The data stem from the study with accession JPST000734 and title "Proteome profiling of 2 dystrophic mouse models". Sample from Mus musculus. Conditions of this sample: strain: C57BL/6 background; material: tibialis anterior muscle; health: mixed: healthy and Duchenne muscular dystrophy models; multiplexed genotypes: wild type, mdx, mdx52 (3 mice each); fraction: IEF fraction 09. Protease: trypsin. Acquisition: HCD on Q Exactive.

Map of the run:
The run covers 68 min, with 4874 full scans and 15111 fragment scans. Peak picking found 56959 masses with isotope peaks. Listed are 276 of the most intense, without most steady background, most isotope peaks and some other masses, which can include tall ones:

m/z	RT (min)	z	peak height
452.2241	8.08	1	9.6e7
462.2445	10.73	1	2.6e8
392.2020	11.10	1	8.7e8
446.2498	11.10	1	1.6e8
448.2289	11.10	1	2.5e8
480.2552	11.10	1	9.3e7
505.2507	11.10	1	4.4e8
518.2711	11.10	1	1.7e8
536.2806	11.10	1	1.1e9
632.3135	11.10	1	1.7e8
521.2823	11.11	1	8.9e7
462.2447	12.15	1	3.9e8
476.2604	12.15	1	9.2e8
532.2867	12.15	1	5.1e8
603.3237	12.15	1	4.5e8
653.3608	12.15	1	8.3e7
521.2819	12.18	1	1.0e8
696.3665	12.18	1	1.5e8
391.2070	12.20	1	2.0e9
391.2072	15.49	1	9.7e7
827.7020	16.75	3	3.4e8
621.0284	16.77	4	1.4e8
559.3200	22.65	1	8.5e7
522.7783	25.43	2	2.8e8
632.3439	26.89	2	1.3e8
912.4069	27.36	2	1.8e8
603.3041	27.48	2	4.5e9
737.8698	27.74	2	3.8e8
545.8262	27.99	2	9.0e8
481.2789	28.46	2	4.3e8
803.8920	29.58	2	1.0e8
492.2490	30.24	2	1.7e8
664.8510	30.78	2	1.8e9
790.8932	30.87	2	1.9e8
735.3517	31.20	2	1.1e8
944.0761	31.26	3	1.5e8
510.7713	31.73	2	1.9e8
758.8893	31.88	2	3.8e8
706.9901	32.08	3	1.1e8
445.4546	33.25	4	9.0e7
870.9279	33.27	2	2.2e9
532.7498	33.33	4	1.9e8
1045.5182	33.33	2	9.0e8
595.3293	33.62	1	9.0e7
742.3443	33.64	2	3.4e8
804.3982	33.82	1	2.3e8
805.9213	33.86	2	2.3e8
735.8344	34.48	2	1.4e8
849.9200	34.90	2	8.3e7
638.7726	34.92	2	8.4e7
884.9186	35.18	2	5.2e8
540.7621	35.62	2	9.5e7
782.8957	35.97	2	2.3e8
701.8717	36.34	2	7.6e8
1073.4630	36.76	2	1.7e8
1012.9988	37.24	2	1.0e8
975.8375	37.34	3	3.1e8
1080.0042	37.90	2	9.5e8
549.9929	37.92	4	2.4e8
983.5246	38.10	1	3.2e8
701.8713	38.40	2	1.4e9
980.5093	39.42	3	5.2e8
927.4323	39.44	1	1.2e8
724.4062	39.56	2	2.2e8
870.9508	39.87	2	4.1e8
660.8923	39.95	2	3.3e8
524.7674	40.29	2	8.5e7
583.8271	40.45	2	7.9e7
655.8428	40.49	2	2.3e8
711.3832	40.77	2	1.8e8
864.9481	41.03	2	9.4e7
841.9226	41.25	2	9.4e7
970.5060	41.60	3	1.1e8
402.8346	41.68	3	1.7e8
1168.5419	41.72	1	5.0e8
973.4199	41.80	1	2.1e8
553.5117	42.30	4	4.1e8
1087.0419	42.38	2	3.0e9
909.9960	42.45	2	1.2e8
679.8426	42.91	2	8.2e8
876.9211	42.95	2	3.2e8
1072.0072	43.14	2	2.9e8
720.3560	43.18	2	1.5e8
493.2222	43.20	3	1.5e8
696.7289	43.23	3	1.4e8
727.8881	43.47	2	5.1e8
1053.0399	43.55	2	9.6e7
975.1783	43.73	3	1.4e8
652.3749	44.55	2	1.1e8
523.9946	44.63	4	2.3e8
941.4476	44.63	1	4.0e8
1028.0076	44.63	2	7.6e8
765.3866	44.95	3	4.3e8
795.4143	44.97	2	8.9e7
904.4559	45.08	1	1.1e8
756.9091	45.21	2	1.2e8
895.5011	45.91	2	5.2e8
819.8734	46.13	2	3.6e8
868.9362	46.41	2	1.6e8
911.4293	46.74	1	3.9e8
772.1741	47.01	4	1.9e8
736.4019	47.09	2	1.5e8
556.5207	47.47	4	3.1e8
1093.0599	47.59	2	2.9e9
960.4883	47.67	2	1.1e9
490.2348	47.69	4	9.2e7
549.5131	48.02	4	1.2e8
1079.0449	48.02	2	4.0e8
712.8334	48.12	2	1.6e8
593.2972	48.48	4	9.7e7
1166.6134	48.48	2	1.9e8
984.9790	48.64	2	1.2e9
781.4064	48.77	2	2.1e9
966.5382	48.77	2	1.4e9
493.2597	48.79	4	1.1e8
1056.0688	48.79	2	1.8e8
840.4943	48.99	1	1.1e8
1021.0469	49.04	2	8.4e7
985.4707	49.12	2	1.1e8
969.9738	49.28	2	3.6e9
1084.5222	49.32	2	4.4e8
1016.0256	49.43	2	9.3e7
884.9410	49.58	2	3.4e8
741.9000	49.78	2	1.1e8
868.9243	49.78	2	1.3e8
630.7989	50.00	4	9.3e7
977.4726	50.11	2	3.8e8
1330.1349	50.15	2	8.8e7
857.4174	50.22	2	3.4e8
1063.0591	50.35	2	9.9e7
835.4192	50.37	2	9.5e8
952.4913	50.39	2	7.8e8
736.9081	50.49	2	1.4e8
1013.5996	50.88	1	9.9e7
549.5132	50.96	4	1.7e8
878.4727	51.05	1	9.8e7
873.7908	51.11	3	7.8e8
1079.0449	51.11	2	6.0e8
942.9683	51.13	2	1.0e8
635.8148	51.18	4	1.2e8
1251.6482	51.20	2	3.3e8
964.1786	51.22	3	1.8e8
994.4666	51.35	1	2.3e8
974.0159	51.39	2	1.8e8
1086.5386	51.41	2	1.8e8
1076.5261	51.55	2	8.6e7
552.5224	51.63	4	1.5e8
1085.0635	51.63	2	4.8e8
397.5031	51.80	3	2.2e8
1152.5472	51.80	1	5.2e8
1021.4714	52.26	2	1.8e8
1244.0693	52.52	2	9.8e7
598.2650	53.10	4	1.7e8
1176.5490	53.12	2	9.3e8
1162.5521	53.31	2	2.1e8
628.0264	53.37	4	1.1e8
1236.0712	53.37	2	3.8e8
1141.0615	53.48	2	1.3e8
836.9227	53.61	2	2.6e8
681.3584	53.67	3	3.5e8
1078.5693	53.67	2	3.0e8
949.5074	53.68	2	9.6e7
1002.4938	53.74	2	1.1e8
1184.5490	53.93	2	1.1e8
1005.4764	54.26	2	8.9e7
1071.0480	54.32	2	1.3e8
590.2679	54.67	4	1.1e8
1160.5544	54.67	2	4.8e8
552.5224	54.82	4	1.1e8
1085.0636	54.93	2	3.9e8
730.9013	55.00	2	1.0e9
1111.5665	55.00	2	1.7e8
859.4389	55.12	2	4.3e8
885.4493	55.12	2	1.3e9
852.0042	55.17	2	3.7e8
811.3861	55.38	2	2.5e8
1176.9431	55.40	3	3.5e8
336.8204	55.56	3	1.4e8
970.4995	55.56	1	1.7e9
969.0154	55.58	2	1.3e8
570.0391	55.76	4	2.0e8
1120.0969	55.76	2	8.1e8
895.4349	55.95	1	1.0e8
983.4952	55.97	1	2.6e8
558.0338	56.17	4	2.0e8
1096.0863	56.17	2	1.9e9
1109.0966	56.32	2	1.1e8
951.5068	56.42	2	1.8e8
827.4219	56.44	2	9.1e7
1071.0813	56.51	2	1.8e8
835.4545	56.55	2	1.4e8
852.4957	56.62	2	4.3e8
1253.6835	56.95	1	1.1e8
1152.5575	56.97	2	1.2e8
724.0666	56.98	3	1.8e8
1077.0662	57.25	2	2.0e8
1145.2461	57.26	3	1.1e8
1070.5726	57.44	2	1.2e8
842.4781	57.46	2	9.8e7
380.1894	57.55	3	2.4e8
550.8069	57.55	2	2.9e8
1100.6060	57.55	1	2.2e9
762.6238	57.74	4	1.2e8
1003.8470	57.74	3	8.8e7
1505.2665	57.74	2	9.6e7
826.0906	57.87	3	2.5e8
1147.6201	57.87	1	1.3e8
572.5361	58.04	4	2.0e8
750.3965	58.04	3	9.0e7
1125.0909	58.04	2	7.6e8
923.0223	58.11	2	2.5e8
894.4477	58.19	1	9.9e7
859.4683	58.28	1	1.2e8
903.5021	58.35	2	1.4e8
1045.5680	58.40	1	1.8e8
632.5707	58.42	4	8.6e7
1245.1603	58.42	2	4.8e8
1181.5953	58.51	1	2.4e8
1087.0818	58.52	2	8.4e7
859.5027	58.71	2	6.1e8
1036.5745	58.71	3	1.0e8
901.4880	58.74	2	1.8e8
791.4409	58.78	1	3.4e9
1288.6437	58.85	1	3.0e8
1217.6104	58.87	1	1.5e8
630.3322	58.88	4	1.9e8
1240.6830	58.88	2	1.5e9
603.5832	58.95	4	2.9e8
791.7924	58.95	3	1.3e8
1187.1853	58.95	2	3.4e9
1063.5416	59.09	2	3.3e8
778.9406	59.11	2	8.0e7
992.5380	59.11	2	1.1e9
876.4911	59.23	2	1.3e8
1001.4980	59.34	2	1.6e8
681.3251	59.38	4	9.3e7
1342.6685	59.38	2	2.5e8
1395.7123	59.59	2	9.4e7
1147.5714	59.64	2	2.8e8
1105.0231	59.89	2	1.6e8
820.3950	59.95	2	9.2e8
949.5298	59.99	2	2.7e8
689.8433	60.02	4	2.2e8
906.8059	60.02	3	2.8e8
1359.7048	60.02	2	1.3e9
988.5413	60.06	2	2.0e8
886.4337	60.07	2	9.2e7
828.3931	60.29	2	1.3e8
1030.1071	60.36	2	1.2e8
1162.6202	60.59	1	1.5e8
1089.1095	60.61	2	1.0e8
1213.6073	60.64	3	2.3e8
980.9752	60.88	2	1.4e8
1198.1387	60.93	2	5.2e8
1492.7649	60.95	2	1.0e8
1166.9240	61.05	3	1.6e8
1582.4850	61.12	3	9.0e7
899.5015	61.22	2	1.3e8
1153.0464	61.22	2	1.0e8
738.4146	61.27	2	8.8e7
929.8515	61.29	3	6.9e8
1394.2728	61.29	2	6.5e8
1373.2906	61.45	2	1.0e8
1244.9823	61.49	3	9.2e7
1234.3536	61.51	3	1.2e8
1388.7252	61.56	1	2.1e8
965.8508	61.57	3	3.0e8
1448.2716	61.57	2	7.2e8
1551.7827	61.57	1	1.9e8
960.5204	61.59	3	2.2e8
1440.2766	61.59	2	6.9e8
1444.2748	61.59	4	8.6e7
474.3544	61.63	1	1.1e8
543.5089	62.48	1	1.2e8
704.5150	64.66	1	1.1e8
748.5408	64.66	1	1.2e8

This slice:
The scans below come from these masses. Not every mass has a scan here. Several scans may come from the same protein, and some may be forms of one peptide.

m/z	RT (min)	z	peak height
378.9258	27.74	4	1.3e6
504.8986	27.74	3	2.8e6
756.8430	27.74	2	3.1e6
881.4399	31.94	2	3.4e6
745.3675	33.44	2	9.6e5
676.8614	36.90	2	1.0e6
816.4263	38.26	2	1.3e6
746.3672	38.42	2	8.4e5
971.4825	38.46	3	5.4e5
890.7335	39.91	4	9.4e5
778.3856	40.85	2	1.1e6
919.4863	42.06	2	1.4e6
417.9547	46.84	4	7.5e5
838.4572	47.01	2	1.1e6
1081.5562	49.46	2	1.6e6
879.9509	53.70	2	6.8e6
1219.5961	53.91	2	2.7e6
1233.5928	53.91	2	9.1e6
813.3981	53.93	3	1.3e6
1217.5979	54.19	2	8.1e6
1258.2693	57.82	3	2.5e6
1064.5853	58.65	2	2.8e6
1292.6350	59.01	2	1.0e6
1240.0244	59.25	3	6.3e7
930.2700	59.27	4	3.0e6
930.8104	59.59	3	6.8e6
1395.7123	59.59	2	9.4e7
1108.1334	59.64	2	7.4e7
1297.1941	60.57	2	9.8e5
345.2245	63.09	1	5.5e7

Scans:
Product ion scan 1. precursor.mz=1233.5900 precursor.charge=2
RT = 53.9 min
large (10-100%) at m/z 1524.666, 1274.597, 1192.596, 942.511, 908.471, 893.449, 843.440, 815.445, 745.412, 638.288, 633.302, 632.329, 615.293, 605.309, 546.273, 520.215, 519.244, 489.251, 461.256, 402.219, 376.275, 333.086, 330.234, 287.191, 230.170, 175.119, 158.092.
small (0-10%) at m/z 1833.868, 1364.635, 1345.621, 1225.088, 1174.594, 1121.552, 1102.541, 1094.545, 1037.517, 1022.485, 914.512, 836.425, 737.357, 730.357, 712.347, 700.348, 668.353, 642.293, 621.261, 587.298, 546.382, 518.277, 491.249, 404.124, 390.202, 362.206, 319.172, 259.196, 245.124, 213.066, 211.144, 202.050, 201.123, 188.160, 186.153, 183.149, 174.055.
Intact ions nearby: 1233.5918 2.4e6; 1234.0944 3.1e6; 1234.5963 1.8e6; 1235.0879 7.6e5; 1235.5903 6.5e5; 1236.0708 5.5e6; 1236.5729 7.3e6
Ions assigned: 158.092 = y1-NH3, 175.119 = y1, 183.149 = int(PL-CO), 201.123 = int(VT), 211.144 = int(PL), 230.170 = cleaved tag, 245.124 = y2-NH3, 259.196 = a1, 287.191 = b1, 319.172 = y3, 333.086 = int(C(cam)GD), 402.219 = b2, 404.124 = int(C(cam)GDA), 461.256 = a3, 489.251 = b3, 518.277 = a4, 520.215 = y4-NH3, 546.273 = b4, 605.309 = a5, 615.293 = b5-H2O, 621.261 = y5-NH3, 633.302 = b5, 638.288 = y5, 642.293 = int(PLVC(cam)GD), 712.347 = b6-H2O, 730.357 = b6, 737.357 = y6, 815.445 = a7, 836.425 = y7, 843.440 = b7, 893.449 = y8, 914.512 = a8, 942.511 = b8, 1022.485 = y9, 1102.541 = b9, 1121.552 = y10, 1174.594 = y11-H2O, 1192.596 = y11, 1225.088 = p-NH3^2, 1274.597 = b11, 1345.621 = b12, 1364.635 = y13, 1524.666 = y14, 1833.868 = y17
Likeliest peptide: (tmt)-GDSGSPLVC(cam)GDAVEGVVTW(diox)GSR - 90%

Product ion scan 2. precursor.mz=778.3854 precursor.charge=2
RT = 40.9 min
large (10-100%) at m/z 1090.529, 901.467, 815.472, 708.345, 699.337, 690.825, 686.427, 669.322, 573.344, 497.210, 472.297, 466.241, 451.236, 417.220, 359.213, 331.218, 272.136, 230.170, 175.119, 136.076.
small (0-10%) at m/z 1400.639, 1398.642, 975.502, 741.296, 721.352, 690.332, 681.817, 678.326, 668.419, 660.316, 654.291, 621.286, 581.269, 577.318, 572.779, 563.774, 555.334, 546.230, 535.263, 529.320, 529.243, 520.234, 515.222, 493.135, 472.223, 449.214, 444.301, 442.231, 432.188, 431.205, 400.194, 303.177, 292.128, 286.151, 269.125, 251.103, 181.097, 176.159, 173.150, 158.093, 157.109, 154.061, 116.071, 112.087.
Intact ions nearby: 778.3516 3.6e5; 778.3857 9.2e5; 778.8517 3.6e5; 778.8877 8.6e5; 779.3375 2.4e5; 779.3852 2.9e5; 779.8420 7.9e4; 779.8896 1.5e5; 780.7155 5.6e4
Ions assigned: 112.087 = imm. R-NH3, 136.076 = imm. Y, 157.109 = y1-H2O, 158.093 = y1-NH3, 175.119 = y1, 230.170 = cleaved tag, 286.151 = y2-NH3, 292.128 = int(YQ), 303.177 = y2, 331.218 = a1, 359.213 = b1, 444.301 = a2, 449.214 = y3-NH3, 466.241 = y3, 472.297 = b2, 555.334 = b3-H2O, 573.344 = b3, 581.269 = y4, 668.419 = b4-H2O, 686.427 = b4, 741.296 = y5, 815.472 = b5, 975.502 = b6, 1090.529 = b7
Likeliest peptide: (tmt)-ELTLEC(cam)DYQR - 99%

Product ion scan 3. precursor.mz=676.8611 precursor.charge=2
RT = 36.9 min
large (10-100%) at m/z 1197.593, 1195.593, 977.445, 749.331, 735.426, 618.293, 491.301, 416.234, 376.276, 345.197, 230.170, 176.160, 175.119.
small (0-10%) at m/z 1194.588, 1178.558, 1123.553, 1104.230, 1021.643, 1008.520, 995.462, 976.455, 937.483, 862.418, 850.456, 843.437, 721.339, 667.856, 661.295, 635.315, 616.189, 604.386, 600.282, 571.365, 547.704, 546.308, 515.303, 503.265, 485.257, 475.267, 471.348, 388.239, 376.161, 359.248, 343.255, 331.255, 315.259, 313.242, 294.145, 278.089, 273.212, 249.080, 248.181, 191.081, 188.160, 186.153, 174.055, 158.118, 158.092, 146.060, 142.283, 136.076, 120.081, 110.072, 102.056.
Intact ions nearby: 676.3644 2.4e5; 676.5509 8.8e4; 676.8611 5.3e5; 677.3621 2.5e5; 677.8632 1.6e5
Ions assigned: 230.170 = cleaved tag, 345.197 = b1, 359.248 = y1-NH3, 376.276 = y1, 388.239 = a2, 416.234 = b2, 475.267 = a3, 485.257 = b3-H2O, 491.301 = y2, 503.265 = b3, 600.282 = b4-H2O, 604.386 = y3, 618.293 = b4, 667.856 = p-H2O^2, 721.339 = a5, 735.426 = y4, 749.331 = b5, 850.456 = y5, 862.418 = b6, 937.483 = y6, 977.445 = b7, 1008.520 = y7
Likeliest peptide: (tmt)-N(deam)ASDMIDK(tmt) - 99%

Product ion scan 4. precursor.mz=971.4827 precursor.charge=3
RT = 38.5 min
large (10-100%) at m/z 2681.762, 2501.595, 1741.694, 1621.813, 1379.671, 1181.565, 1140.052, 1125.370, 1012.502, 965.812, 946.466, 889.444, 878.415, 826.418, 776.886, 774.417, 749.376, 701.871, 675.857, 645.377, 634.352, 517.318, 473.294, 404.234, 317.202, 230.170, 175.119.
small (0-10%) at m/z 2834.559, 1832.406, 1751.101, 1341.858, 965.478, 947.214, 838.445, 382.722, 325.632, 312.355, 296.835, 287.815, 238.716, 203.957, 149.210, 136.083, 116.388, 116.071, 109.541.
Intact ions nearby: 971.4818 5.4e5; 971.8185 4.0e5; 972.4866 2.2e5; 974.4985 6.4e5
Ions assigned: 175.119 = y1, 230.170 = cleaved tag, 317.202 = b1, 404.234 = b2, 473.294 = int(DK(tmt)), 517.318 = b3, 634.352 = y6, 645.377 = b4, 675.857 = y10^2, 749.376 = y7, 774.417 = b5, 776.886 = y12^2, 826.418 = y13^2, 878.415 = y8, 889.444 = b6, 946.466 = b7, 965.478 = p-H2O^3, 965.812 = p-NH3^3, 1012.502 = y17^2, 1140.052 = b17^2
Likeliest peptide: (tmt)-SSIQEDGVSEVSDK(tmt)DEDSLASTR - 99%

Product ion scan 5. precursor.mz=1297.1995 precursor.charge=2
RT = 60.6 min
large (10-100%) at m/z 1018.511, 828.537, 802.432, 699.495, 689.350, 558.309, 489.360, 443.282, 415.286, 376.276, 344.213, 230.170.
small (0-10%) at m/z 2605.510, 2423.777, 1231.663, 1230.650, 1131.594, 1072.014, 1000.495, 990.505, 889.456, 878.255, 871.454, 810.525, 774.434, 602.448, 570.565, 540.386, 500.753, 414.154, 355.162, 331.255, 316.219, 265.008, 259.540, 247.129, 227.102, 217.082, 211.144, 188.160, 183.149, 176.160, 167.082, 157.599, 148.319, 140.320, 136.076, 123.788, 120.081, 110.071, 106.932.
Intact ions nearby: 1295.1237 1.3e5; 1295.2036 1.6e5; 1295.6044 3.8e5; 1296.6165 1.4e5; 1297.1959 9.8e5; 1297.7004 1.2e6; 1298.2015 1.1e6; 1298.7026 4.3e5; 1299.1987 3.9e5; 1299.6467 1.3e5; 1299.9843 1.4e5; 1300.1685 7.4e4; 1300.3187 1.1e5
Ions assigned: 136.076 = imm. Y, 183.149 = int(PI-CO), 211.144 = int(PI), 217.082 = int(SE), 227.102 = int(EP), 230.170 = cleaved tag, 316.219 = a1, 344.213 = b1, 376.276 = y1, 415.286 = a2, 443.282 = b2, 489.360 = y2, 558.309 = b3, 602.448 = y3, 689.350 = b4, 699.495 = y4, 774.434 = a5, 802.432 = b5, 810.525 = y5-H2O, 828.537 = y5, 871.454 = b6-H2O, 889.456 = b6, 1000.495 = b7-H2O, 1018.511 = b7, 1131.594 = b8, 1230.650 = b9, 1231.663 = b9 isotope
Likeliest peptide: (tmt)-NVDMLSELVQEYDEPILK(tmt) - 99%

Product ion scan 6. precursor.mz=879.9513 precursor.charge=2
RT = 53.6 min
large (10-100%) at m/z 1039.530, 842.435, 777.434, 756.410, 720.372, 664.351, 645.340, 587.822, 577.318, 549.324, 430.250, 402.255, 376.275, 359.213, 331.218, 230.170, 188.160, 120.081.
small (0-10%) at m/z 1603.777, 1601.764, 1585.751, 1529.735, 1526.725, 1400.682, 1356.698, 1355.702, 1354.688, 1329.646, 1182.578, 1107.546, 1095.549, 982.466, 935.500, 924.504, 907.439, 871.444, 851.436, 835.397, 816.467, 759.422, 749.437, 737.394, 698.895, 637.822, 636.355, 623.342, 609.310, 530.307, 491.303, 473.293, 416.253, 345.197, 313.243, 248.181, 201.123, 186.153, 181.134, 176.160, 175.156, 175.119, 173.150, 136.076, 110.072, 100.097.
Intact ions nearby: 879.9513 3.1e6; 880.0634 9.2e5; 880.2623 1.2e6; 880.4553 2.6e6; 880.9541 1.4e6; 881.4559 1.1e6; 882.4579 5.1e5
Ions assigned: 120.081 = imm. F, 201.123 = int(SL), 230.170 = cleaved tag, 331.218 = a1, 359.213 = b1, 402.255 = a2, 430.250 = b2, 473.293 = int(DK(tmt)), 549.324 = a3, 577.318 = b3, 636.355 = a4, 645.340 = int(DK(tmt)DG), 664.351 = b4, 698.895 = b8^2, 720.372 = y5, 749.437 = a5, 756.410 = b9^2, 759.422 = b5-H2O, 777.434 = b5, 835.397 = y6, 842.435 = b11^2, 871.444 = p-NH3^2, 924.504 = b6, 982.466 = y7, 1039.530 = b7, 1095.549 = y8, 1182.578 = y9, 1329.646 = y10, 1400.682 = y11
Likeliest peptide: (tmt)-EAFSLFDK(tmt)DGDG - 99%

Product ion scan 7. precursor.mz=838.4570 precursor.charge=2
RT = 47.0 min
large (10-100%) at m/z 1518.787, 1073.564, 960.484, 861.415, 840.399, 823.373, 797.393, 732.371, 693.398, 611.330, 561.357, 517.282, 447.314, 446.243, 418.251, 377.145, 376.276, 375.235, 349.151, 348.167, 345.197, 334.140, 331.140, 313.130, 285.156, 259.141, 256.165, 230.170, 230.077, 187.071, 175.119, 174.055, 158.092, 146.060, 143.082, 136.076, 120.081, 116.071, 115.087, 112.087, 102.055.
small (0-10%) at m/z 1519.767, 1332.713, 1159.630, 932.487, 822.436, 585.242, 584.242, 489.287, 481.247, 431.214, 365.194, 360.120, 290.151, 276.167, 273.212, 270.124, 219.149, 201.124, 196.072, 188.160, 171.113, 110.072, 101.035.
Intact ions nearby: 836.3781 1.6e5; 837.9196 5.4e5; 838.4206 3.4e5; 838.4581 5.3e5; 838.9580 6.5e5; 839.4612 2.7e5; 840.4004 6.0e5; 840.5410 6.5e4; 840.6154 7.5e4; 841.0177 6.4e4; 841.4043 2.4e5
Ions assigned: 102.055 = imm. E, 112.087 = imm. R-NH3, 158.092 = y1-NH3, 175.119 = y1, 230.170 = cleaved tag, 259.141 = y2-NH3, 276.167 = y2, 345.197 = b1, 375.235 = y3, 418.251 = a2, 446.243 = b2, 489.287 = a3, 517.282 = b3, 732.371 = b5, 861.415 = b6, 932.487 = a7, 960.484 = b7, 1073.564 = b8, 1159.630 = y10
Likeliest peptide: (tmt)-DTASQEVLIDVTR - 99%

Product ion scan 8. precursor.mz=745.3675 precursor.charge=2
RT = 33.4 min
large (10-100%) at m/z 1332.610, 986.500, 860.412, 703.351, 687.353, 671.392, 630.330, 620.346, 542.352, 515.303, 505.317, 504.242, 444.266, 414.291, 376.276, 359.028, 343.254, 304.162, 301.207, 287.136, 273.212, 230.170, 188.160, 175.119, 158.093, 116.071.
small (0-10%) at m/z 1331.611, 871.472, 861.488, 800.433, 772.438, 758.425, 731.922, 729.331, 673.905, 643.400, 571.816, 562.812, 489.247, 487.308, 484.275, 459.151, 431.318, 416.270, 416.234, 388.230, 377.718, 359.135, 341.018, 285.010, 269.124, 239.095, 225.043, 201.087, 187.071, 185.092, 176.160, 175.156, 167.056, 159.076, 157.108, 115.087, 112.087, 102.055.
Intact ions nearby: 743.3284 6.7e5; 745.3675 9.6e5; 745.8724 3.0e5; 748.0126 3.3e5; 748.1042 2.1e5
Ions assigned: 102.055 = imm. E, 112.087 = imm. R-NH3, 157.108 = y1-H2O, 158.093 = y1-NH3, 159.076 = int(EG-CO), 175.119 = y1, 187.071 = int(EG), 201.087 = int(EA), 230.170 = cleaved tag, 273.212 = a1, 287.136 = y2-NH3, 301.207 = b1, 304.162 = y2, 504.242 = y4, 630.330 = b4, 687.353 = b5, 772.438 = a6, 800.433 = b6, 860.412 = y8, 871.472 = b7, 986.500 = b8
Likeliest peptide: (tmt)-AEAEGLADAEER - 99%

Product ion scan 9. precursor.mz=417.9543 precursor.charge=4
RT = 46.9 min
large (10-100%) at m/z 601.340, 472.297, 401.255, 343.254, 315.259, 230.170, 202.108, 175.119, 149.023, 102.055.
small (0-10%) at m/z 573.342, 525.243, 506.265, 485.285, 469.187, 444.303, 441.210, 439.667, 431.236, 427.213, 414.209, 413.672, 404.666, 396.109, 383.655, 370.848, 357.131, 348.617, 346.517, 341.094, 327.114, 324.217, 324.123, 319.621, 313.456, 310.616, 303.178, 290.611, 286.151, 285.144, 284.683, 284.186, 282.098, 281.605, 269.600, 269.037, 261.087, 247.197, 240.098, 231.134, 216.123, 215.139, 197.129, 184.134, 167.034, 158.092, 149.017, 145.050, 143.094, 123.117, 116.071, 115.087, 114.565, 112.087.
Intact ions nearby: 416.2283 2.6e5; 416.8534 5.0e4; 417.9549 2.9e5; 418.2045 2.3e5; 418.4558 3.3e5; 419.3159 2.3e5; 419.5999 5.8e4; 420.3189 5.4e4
Ions assigned: 102.055 = imm. E, 112.087 = imm. R-NH3, 158.092 = y1-NH3, 175.119 = y1, 216.123 = y3^2, 230.170 = cleaved tag, 286.151 = y2-NH3, 290.611 = y4-H2O^2, 303.178 = y2, 315.259 = a1, 343.254 = b1, 348.617 = y5-NH3^2, 357.131 = y5^2, 396.109 = int(LDE(ca)), 404.666 = y6-H2O^2, 413.672 = y6^2, 414.209 = y3-NH3, 431.236 = y3, 444.303 = a2, 469.187 = y7-H2O^2, 472.297 = b2, 573.342 = a3, 601.340 = b3
Likeliest peptide: (tmt)-LEELELDEQQR plus a calcium ion in place of two protons (+37.947 Da), site not determined - 90%

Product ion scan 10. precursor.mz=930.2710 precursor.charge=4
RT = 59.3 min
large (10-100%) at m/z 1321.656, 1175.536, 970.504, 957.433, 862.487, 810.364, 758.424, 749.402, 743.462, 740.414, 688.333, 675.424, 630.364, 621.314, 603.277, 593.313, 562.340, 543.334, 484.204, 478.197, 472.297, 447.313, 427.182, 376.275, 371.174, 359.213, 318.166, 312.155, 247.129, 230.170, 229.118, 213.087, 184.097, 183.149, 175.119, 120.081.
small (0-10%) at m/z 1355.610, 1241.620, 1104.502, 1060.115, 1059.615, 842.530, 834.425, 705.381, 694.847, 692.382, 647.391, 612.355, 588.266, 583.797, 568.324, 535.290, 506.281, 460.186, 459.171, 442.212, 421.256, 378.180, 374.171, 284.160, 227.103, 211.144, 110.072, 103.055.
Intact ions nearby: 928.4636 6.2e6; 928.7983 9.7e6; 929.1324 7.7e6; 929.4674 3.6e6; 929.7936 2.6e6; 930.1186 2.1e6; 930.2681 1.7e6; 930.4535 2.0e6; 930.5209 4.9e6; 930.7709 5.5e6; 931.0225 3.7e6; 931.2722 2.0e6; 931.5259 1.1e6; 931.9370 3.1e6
Ions assigned: 120.081 = imm. F, 213.087 = int(PD), 227.103 = int(PE), 229.118 = int(DI), 230.170 = cleaved tag, 312.155 = int(PDV), 359.213 = b1, 374.171 = int(PEF), 376.275 = y1, 427.182 = int(PDVD), 447.313 = y2, 472.297 = b2, 484.204 = int(PDVDG), 543.334 = b3, 562.340 = y3, 588.266 = int(PEFVD), 612.355 = b4-H2O, 630.364 = b4, 675.424 = y4, 740.414 = b5-H2O, 758.424 = b5, 970.504 = b7, 1059.615 = y16^2, 1060.115 = y16^2 isotope, 1241.620 = b10
Likeliest peptide: (tmt)-ELASQPDVDGFLVGGASLK(tmt)PEFVDIIN(deam)AK(tmt) - 90%

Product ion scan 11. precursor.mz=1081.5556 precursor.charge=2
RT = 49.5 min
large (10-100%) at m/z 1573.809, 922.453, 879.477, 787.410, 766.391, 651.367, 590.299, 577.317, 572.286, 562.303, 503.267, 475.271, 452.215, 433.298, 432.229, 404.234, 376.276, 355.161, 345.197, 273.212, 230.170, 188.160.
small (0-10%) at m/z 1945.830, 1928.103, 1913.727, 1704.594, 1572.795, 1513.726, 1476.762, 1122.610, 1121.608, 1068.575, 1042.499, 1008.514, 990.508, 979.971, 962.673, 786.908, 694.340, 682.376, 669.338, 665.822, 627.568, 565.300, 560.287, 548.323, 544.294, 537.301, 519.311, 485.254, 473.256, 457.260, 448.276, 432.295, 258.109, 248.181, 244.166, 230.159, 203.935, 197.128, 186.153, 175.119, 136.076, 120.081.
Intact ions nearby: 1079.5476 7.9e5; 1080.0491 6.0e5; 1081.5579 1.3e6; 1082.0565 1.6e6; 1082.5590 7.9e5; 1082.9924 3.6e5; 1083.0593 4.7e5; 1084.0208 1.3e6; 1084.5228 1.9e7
Ions assigned: 230.170 = cleaved tag, 258.109 = int(EQ), 345.197 = b1, 355.161 = int(PEQ), 376.276 = y1, 404.234 = a2, 432.229 = b2, 452.215 = int(PPEQ), 475.271 = a3, 485.254 = b3-H2O, 503.267 = b3, 562.303 = a4, 565.300 = int(PPEQL), 572.286 = b4-H2O, 577.317 = y2-NH3, 590.299 = b4, 651.367 = y3, 669.338 = b5-H2O, 694.340 = int(PPEQLE), 766.391 = y4, 786.908 = y11^2, 879.477 = y5, 990.508 = y6-H2O, 1008.514 = y6, 1121.608 = y7, 1122.610 = y7 isotope
Likeliest peptide: (tmt)-DSASPPEQLELDGW(diox)K(tmt) - 85%

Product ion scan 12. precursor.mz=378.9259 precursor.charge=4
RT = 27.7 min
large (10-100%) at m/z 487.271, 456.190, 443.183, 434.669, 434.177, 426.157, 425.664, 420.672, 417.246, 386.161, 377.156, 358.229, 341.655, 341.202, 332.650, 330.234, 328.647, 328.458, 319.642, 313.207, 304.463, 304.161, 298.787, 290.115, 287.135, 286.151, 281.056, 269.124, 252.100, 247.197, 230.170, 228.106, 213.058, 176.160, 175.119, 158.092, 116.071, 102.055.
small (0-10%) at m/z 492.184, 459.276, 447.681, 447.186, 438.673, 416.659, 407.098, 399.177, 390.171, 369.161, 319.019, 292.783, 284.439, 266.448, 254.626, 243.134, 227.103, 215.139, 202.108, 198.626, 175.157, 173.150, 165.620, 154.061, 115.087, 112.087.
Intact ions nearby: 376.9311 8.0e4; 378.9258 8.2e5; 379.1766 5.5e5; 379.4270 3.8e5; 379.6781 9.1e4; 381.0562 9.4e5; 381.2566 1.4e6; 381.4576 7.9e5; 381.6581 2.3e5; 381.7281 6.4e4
Ions assigned: 102.055 = imm. E, 112.087 = imm. R-NH3, 158.092 = y1-NH3, 175.119 = y1, 230.170 = cleaved tag, 286.151 = y2-H2O, 287.135 = y2-NH3, 304.161 = y2, 330.234 = a1, 358.229 = b1, 390.171 = y6-H2O^2, 399.177 = y6^2, 417.246 = y3, 447.681 = y7-H2O^2, 459.276 = a2, 487.271 = b2
Likeliest peptide: (tmt)-QEGGDNDLIER and a calcium ion in place of two protons (+37.947 Da), position not fixed by the fragments - 90%

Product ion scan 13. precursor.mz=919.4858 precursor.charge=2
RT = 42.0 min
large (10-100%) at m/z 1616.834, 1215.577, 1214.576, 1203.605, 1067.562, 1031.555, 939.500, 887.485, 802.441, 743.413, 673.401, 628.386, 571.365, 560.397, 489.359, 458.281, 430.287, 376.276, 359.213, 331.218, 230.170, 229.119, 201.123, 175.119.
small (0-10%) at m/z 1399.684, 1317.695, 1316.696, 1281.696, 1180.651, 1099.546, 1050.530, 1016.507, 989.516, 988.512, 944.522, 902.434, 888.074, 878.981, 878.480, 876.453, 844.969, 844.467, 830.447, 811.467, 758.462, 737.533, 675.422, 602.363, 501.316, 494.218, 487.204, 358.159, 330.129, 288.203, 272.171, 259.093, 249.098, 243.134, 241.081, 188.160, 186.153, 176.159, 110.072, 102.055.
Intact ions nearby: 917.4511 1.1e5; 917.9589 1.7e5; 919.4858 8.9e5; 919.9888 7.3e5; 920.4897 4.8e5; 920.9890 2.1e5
Ions assigned: 102.055 = imm. E, 230.170 = cleaved tag, 331.218 = a1, 359.213 = b1, 376.276 = y1, 430.287 = a2, 458.281 = b2, 489.359 = y2, 560.397 = y3, 571.365 = b3, 628.386 = b4, 675.422 = y4, 743.413 = b5, 758.462 = y5-CH4SO, 830.447 = b6, 887.485 = p-CH4SO^2, 944.522 = y7-CH4SO, 988.512 = a8, 989.516 = a8 isotope, 1016.507 = b8, 1031.555 = y8-CH4SO, 1099.546 = b9-CH4SO, 1203.605 = y10-CH4SO, 1214.576 = b10-CH4SO, 1215.577 = b10-CH4SO isotope, 1316.696 = y11-CH4SO, 1317.695 = y11-CH4SO isotope
Likeliest peptide: (tmt)-EVLGDSGEM(ox)DALK(tmt) - 99%

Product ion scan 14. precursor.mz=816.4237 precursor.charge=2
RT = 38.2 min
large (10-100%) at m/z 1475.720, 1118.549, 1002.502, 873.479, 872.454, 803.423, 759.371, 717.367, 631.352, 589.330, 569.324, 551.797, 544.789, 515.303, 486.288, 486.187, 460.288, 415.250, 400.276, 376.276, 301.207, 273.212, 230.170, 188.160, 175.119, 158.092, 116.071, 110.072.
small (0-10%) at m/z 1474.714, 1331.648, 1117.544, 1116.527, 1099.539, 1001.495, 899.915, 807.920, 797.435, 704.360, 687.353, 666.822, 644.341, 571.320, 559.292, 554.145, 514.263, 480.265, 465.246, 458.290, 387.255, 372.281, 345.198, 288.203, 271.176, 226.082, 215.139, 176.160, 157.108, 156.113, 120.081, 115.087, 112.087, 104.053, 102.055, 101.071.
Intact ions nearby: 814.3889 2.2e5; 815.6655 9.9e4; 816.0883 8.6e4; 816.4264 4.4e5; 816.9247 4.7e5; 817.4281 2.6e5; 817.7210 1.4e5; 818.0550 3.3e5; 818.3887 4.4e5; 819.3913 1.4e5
Ions assigned: 101.071 = imm. Q, 102.055 = imm. E, 112.087 = imm. R-NH3, 157.108 = y1-H2O, 158.092 = y1-NH3, 175.119 = y1, 215.139 = int(TL), 230.170 = cleaved tag, 271.176 = y2-NH3, 273.212 = a1, 288.203 = y2, 301.207 = b1, 372.281 = a2, 400.276 = b2, 515.303 = b3, 631.352 = y5, 644.341 = b4, 759.371 = b5, 807.920 = p-NH3^2, 872.454 = b6, 873.479 = y7, 1001.495 = b7, 1002.502 = b7 isotope, 1099.539 = y9-H2O, 1117.544 = y9, 1118.549 = y9 isotope, 1331.648 = y11
Likeliest peptide: (tmt)-AVDEDLENQTLR - 99%

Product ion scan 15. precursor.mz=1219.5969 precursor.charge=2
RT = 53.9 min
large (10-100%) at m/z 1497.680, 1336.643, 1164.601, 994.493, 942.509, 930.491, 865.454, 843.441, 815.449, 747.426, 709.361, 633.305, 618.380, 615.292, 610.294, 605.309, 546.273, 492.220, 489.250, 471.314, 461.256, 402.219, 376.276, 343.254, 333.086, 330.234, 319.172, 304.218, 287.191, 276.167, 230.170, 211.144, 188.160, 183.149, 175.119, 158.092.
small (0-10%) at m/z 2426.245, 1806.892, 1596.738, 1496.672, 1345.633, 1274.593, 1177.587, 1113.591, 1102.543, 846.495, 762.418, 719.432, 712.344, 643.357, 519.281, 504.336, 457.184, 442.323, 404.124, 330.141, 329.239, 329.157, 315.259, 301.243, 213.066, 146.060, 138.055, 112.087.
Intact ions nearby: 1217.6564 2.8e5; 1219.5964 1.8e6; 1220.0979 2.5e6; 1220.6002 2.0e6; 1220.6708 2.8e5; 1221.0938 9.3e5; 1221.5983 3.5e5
Relative to scan 1, the neutral mass is about 27.99 Da lighter. Shared peaks include scan 1's b5, b7, b8, b9, b11, b12, y1 and y3. Moved by the same mass: that scan's y5 to 610.294, y6 to 709.361, y8 to 865.454, y9 to 994.493, y11 to 1164.601.
Ions assigned: 112.087 = imm. R-NH3, 158.092 = y1-NH3, 175.119 = y1, 183.149 = int(PL-CO), 211.144 = int(PL), 230.170 = cleaved tag, 287.191 = b1, 319.172 = y3, 333.086 = int(C(cam)GD), 402.219 = b2, 404.124 = int(C(cam)GDA), 461.256 = a3, 489.250 = b3, 492.220 = y4-NH3, 546.273 = b4, 605.309 = a5, 610.294 = y5, 615.292 = b5-H2O, 633.305 = b5, 709.361 = y6, 712.344 = b6-H2O, 815.449 = a7, 843.441 = b7, 865.454 = y8, 942.509 = b8, 994.493 = y9, 1102.543 = b9, 1164.601 = y11, 1274.593 = b11, 1336.643 = y13, 1345.633 = b12, 1496.672 = y14, 1497.680 = y14 isotope
Likeliest peptide: (tmt)-GDSGSPLVC(cam)GDAVEGVVTW(kyn)GSR - 90%

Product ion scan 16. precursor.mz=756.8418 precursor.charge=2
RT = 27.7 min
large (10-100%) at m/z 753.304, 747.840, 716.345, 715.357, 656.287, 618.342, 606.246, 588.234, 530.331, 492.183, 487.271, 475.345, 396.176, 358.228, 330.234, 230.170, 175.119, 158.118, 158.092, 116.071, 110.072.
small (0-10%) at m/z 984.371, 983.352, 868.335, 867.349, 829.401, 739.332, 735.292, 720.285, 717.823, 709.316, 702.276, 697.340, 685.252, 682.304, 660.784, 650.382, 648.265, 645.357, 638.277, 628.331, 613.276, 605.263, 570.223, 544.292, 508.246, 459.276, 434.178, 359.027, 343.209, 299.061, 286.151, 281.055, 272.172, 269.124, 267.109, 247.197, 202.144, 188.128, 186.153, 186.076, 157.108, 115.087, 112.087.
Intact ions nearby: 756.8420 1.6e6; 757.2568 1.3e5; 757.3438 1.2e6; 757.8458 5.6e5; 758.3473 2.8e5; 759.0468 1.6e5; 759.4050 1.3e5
Ions assigned: -
Likeliest peptide: unknown

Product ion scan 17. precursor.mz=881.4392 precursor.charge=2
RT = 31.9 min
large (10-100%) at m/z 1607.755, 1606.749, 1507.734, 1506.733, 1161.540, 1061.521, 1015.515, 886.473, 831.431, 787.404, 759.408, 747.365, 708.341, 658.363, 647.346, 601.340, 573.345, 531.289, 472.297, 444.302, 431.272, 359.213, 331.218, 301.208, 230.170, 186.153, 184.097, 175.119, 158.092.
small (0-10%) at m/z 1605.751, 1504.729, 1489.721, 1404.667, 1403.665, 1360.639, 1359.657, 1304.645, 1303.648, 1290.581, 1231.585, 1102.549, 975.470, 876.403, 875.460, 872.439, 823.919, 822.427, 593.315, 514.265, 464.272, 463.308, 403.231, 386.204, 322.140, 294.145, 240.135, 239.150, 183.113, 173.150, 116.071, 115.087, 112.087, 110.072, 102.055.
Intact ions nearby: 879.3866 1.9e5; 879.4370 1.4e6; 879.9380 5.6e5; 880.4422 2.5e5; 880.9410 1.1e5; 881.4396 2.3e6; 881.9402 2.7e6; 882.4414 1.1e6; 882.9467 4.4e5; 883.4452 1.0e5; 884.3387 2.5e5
Ions assigned: 102.055 = imm. E, 112.087 = imm. R-NH3, 158.092 = y1-NH3, 175.119 = y1, 230.170 = cleaved tag, 331.218 = a1, 359.213 = b1, 386.204 = y2-NH3, 403.231 = y2, 444.302 = a2, 472.297 = b2, 514.265 = y3-NH3, 531.289 = y3, 573.345 = a3, 601.340 = b3, 658.363 = b4, 747.365 = y5, 759.408 = a5, 787.404 = b5, 872.439 = p-H2O^2, 876.403 = y6, 886.473 = b6, 975.470 = y7, 1015.515 = b7, 1102.549 = b8, 1161.540 = y9, 1231.585 = b9, 1290.581 = y10, 1359.657 = b10, 1403.665 = y11, 1404.667 = y11 isotope
Likeliest peptide: (tmt)-ELEGEVESEQK(succ)R - 90%

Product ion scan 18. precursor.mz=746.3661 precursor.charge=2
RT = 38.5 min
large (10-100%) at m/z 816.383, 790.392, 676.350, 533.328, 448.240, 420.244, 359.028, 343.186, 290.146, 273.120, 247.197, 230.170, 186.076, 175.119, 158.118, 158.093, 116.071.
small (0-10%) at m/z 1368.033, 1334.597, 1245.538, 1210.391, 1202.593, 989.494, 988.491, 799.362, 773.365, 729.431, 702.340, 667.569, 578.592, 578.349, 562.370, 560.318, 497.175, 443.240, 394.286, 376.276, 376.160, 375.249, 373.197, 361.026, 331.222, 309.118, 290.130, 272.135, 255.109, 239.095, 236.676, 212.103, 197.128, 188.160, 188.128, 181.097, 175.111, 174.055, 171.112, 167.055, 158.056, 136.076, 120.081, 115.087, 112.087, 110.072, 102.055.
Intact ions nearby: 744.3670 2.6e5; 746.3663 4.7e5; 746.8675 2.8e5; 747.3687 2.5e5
Ions assigned: 112.087 = imm. R-NH3, 158.093 = y1-NH3, 175.119 = y1, 212.103 = int(NP), 230.170 = cleaved tag, 272.135 = y2-H2O, 273.120 = y2-NH3, 290.146 = y2, 420.244 = a1, 448.240 = b1, 533.328 = a2, 676.350 = b3, 702.340 = y6, 773.365 = b4-NH3, 790.392 = b4, 799.362 = y7-NH3, 816.383 = y7, 988.491 = b6, 989.494 = b6 isotope, 1202.593 = b8
Likeliest peptide: (tmt)-W(diox)IDNPTVDDR - 90%

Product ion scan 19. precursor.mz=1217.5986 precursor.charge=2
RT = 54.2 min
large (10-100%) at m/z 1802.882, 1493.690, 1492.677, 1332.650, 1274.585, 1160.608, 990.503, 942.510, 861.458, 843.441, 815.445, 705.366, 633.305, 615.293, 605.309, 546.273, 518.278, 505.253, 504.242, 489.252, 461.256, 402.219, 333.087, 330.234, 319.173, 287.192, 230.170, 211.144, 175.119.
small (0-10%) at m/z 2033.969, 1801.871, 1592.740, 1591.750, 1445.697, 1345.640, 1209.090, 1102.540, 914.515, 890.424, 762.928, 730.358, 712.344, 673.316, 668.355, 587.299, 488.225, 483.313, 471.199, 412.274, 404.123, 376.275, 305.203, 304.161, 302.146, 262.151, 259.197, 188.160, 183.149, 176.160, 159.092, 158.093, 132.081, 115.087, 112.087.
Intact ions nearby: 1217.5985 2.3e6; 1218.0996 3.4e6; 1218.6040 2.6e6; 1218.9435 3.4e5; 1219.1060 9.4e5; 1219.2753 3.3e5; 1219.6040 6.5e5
Compared with scan 15, this peptide measures about 4.00 Da lighter. Recurring here: that scan's b4, b5, b7, b8, b9, b11, y1 and y3. Moved by the same mass: scan 15's y6 to 705.366, y8 to 861.458, y9 to 990.503, y11 to 1160.608, y13 to 1332.650.
Ions assigned: 112.087 = imm. R-NH3, 158.093 = y1-NH3, 159.092 = imm. W, 175.119 = y1, 183.149 = int(PL-CO), 211.144 = int(PL), 230.170 = cleaved tag, 259.197 = a1, 262.151 = y2, 287.192 = b1, 302.146 = y3-NH3, 319.173 = y3, 333.087 = int(C(cam)GD), 402.219 = b2, 404.123 = int(C(cam)GDA), 461.256 = a3, 488.225 = y4-NH3, 489.252 = b3, 505.253 = y4, 518.278 = a4, 546.273 = b4, 605.309 = a5, 615.293 = b5-H2O, 633.305 = b5, 705.366 = y6, 712.344 = b6-H2O, 730.358 = b6, 815.445 = a7, 843.441 = b7, 861.458 = y8, 914.515 = a8, 942.510 = b8, 990.503 = y9, 1102.540 = b9, 1160.608 = y11, 1209.090 = p-NH3^2, 1274.585 = b11, 1332.650 = y13, 1492.677 = y14, 1493.690 = y14 isotope, 1591.750 = y15
Likeliest peptide: (tmt)-GDSGSPLVC(cam)GDAVEGVVTWGSR - 99%

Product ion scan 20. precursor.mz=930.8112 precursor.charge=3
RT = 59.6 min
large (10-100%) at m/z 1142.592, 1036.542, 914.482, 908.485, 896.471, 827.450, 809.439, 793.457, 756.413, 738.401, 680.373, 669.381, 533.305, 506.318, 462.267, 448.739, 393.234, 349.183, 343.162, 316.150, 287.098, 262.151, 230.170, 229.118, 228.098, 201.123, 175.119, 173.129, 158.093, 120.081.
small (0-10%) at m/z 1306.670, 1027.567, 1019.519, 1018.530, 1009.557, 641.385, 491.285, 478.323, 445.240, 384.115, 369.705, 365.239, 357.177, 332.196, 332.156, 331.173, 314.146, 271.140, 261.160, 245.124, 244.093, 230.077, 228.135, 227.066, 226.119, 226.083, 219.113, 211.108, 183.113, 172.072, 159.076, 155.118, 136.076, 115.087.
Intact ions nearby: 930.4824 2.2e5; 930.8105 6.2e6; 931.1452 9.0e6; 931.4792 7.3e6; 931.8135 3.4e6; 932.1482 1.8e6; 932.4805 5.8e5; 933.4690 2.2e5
Ions assigned: 120.081 = imm. F, 136.076 = imm. Y, 158.093 = y1-NH3, 159.076 = int(SA), 172.072 = int(GN), 173.129 = int(SI-CO), 175.119 = y1, 183.113 = int(SI-H2O), 201.123 = int(SI), 219.113 = int(FA), 228.135 = int(LN), 229.118 = int(ID), 230.077 = int(ND), 230.170 = cleaved tag, 244.093 = int(QD), 245.124 = y2-NH3, 261.160 = int(IF), 262.151 = y2, 271.140 = int(GNV), 287.098 = int(NDG), 316.150 = int(SID), 331.173 = y3-H2O, 332.156 = y3-NH3, 332.196 = int(IFA), 343.162 = int(DLN), 349.183 = y3, 357.177 = int(QDI), 365.239 = a1, 393.234 = b1, 445.240 = y4-NH3, 462.267 = y4, 478.323 = a2, 506.318 = b2, 533.305 = y5, 641.385 = a3, 669.381 = b3, 680.373 = y6, 738.401 = b4-H2O, 756.413 = b4, 793.457 = y7, 809.439 = b5-H2O, 827.450 = b5, 896.471 = b6-H2O, 908.485 = y8, 914.482 = b6, 1009.557 = b7-H2O, 1018.530 = y9-H2O, 1019.519 = y9-NH3, 1027.567 = b7, 1036.542 = y9, 1142.592 = b8, 1306.670 = y12
Likeliest peptide: (tmt)-YLYSASIDLNDGNVQDIFALSSR - 99%

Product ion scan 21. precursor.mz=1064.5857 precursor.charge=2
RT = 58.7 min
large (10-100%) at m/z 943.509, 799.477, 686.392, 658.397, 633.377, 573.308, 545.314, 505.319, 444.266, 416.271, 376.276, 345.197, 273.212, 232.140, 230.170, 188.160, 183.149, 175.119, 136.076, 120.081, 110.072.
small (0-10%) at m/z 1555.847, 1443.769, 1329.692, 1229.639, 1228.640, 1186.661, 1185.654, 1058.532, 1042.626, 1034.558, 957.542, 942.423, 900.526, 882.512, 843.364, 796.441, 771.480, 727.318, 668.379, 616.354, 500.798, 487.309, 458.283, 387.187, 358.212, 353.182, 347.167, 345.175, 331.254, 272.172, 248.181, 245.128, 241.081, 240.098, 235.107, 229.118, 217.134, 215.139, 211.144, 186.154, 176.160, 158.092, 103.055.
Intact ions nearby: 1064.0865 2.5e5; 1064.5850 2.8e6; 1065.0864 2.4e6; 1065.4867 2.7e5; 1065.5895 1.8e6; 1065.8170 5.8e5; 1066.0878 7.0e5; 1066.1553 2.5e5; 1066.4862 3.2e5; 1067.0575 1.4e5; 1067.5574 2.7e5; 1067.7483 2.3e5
Ions assigned: 120.081 = imm. F, 136.076 = imm. Y, 215.139 = int(LT), 229.118 = int(VE), 230.170 = cleaved tag, 345.197 = b1, 376.276 = y1, 387.187 = int(TGLD), 416.271 = a2, 444.266 = b2, 487.309 = y2-H2O, 505.319 = y2, 545.314 = a3, 573.308 = b3, 616.354 = y3-NH3, 633.377 = y3, 658.397 = a4, 668.379 = b4-H2O, 686.392 = b4, 771.480 = a5, 796.441 = y4, 799.477 = b5, 882.512 = b6-H2O, 900.526 = b6, 943.509 = y5, 957.542 = b7, 1058.532 = y6, 1185.654 = b9, 1186.661 = b9 isotope, 1228.640 = y8, 1229.639 = y8 isotope, 1329.692 = y9, 1555.847 = y11
Likeliest peptide: (tmt)-DVELLTGLDFYQEK(tmt) - 99%

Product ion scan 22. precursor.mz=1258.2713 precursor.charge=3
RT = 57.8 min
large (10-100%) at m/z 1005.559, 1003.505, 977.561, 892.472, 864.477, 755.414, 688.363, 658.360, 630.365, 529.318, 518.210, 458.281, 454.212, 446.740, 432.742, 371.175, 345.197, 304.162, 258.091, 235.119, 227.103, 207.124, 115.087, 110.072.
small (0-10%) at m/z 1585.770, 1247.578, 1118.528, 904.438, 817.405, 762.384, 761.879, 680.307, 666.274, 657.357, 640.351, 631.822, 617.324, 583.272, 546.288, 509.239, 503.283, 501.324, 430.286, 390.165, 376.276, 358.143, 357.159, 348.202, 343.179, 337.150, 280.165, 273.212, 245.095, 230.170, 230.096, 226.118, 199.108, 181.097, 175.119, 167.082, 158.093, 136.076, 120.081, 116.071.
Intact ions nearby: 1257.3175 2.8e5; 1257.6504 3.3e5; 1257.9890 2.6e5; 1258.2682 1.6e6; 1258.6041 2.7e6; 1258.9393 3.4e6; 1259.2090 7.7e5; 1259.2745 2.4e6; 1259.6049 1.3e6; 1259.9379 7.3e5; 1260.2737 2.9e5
Ions assigned: 110.072 = imm. H, 120.081 = imm. F, 136.076 = imm. Y, 158.093 = y1-NH3, 175.119 = y1, 199.108 = int(EP-CO), 207.124 = int(PH-CO), 226.118 = int(PQ), 227.103 = int(EP), 230.096 = int(PC(cam)-CO), 230.170 = cleaved tag, 235.119 = int(PH), 245.095 = int(M(ox)P), 258.091 = int(PC(cam)), 304.162 = y2, 345.197 = b1, 348.202 = int(PHI), 371.175 = int(IPC(cam)), 390.165 = int(PEY), 430.286 = a2, 446.740 = b6^2, 458.281 = b2, 501.324 = a3, 503.283 = b7^2, 518.210 = int(PC(cam)LM(ox)), 529.318 = b3, 546.288 = y4, 583.272 = int(PQIED), 617.324 = y5, 630.365 = a4, 631.822 = b9^2, 640.351 = b4-H2O, 658.360 = b4, 666.274 = int(PEYFE), 688.363 = y6, 755.414 = b5, 761.879 = b11^2, 762.384 = b11^2 isotope, 817.405 = y7, 864.477 = a6, 892.472 = b6, 904.438 = y8, 977.561 = a7, 1003.505 = y9, 1005.559 = b7, 1118.528 = y10, 1247.578 = y11, 1585.770 = y14
Likeliest peptide: (tmt)-DIAEPHIPC(cam)LM(ox)PEYFEPQIEDVSEAALEER - 99%

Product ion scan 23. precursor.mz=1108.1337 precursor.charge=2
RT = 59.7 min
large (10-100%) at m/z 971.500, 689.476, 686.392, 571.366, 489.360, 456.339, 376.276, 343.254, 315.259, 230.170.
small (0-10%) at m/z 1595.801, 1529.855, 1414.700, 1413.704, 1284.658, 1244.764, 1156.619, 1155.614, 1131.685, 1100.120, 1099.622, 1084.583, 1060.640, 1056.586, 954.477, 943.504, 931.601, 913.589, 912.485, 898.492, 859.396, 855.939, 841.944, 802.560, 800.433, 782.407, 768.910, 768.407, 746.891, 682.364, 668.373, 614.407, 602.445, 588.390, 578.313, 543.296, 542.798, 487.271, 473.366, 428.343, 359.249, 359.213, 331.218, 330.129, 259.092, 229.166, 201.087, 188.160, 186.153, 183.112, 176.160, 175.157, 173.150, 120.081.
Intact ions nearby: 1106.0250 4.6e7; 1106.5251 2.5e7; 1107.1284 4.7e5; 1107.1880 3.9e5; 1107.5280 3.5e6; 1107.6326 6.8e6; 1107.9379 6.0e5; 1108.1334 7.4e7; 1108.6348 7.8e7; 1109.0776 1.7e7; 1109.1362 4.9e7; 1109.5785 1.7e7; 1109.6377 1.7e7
Ions assigned: 201.087 = int(AE), 230.170 = cleaved tag, 259.092 = int(EE), 315.259 = a1, 330.129 = int(AEE), 343.254 = b1, 359.249 = y1-NH3, 376.276 = y1, 428.343 = a2, 456.339 = b2, 489.360 = y2, 571.366 = b3, 602.445 = y3, 686.392 = b4, 689.476 = y4, 800.433 = b5, 802.560 = y5, 913.589 = y6-H2O, 931.601 = y6, 943.504 = a7, 954.477 = b7-NH3, 971.500 = b7, 1056.586 = a8, 1060.640 = y7, 1084.583 = b8, 1099.622 = p-NH3^2, 1100.120 = p-NH3^2 isotope, 1131.685 = y8, 1155.614 = b9, 1156.619 = b9 isotope, 1244.764 = y9, 1284.658 = b10, 1413.704 = b11, 1414.700 = b11 isotope, 1595.801 = b13-H2O
Likeliest peptide: (tmt)-LLDDNGNIAEELSILK(tmt) - 99%

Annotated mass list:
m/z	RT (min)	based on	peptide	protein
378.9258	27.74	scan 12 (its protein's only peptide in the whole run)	(tmt)-QEGGDNDLIER, carrying a calcium ion in place of two protons (+37.947 Da) at an undetermined site	Adsl (rests on one peptide)
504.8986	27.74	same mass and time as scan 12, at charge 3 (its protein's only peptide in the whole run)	(tmt)-QEGGDNDLIER + a calcium ion in place of two protons (+37.947 Da) (site open)	Adsl (rests on one peptide)
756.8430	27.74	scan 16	unknown	-
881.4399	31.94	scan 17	(tmt)-ELEGEVESEQK(succ)R	Myh2
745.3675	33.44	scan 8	(tmt)-AEAEGLADAEER	Myh2
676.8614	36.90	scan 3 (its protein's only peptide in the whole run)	(tmt)-N(deam)ASDMIDK(tmt)	Atp5f1c (rests on one peptide)
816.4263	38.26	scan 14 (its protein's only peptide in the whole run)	(tmt)-AVDEDLENQTLR	Kifap3 (rests on one peptide)
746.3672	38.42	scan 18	(tmt)-W(diox)IDNPTVDDR	Vcl
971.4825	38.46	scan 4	(tmt)-SSIQEDGVSEVSDK(tmt)DEDSLASTR	Trmt10c
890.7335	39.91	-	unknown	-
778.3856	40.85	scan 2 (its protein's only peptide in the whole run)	(tmt)-ELTLEC(cam)DYQR	Coq8a (rests on one peptide)
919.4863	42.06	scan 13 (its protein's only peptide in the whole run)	(tmt)-EVLGDSGEM(ox)DALK(tmt)	Scn4a (rests on one peptide)
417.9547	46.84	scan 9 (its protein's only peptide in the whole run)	(tmt)-LEELELDEQQR and a calcium ion in place of two protons (+37.947 Da), position not fixed by the fragments	Map2k1 (rests on one peptide)
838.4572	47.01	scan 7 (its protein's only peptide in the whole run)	(tmt)-DTASQEVLIDVTR	Ralgapa1 (rests on one peptide)
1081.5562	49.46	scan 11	(tmt)-DSASPPEQLELDGW(diox)K(tmt)	Trmt10c
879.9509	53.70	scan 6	(tmt)-EAFSLFDK(tmt)DGDG	Calm1 (or a close relative)
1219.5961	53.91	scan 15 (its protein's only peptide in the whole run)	(tmt)-GDSGSPLVC(cam)GDAVEGVVTW(kyn)GSR	Cfd (rests on one peptide)
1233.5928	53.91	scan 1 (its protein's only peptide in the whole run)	(tmt)-GDSGSPLVC(cam)GDAVEGVVTW(diox)GSR	Cfd (rests on one peptide)
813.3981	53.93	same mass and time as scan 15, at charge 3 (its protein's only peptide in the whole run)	(tmt)-GDSGSPLVC(cam)GDAVEGVVTW(kyn)GSR	Cfd (rests on one peptide)
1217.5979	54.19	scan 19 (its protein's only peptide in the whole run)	(tmt)-GDSGSPLVC(cam)GDAVEGVVTWGSR	Cfd (rests on one peptide)
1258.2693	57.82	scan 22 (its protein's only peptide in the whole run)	(tmt)-DIAEPHIPC(cam)LM(ox)PEYFEPQIEDVSEAALEER	Ptcd3 (rests on one peptide)
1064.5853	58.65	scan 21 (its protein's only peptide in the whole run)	(tmt)-DVELLTGLDFYQEK(tmt)	Enpp3 (rests on one peptide)
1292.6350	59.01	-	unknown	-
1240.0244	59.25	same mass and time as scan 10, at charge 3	(tmt)-ELASQPDVDGFLVGGASLK(tmt)PEFVDIIN(deam)AK(tmt)	Tpi1
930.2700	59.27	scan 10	(tmt)-ELASQPDVDGFLVGGASLK(tmt)PEFVDIIN(deam)AK(tmt)	Tpi1
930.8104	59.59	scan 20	(tmt)-YLYSASIDLNDGNVQDIFALSSR	Klhl41
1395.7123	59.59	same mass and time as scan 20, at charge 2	(tmt)-YLYSASIDLNDGNVQDIFALSSR	Klhl41
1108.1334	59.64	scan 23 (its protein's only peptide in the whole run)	(tmt)-LLDDNGNIAEELSILK(tmt)	Selenof (rests on one peptide)
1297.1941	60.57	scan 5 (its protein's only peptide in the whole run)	(tmt)-NVDMLSELVQEYDEPILK(tmt)	Nap1l4 (rests on one peptide)
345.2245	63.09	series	likely an ethoxylated polymer, one of a series with steps of C2H4O	-

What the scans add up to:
- Scans 4 and 11: 2 peptides of tRNA methyltransferase 10 homolog C (Trmt10c, Q3UFY8). These scans cover residues 49-63 and 68-90 of its 414 residues.
- Scans 8 and 17: 2 peptides of Myosin-2 (Myh2, G3UW82). These scans cover residues 900-911 and 1828-1839 of its 1942 residues.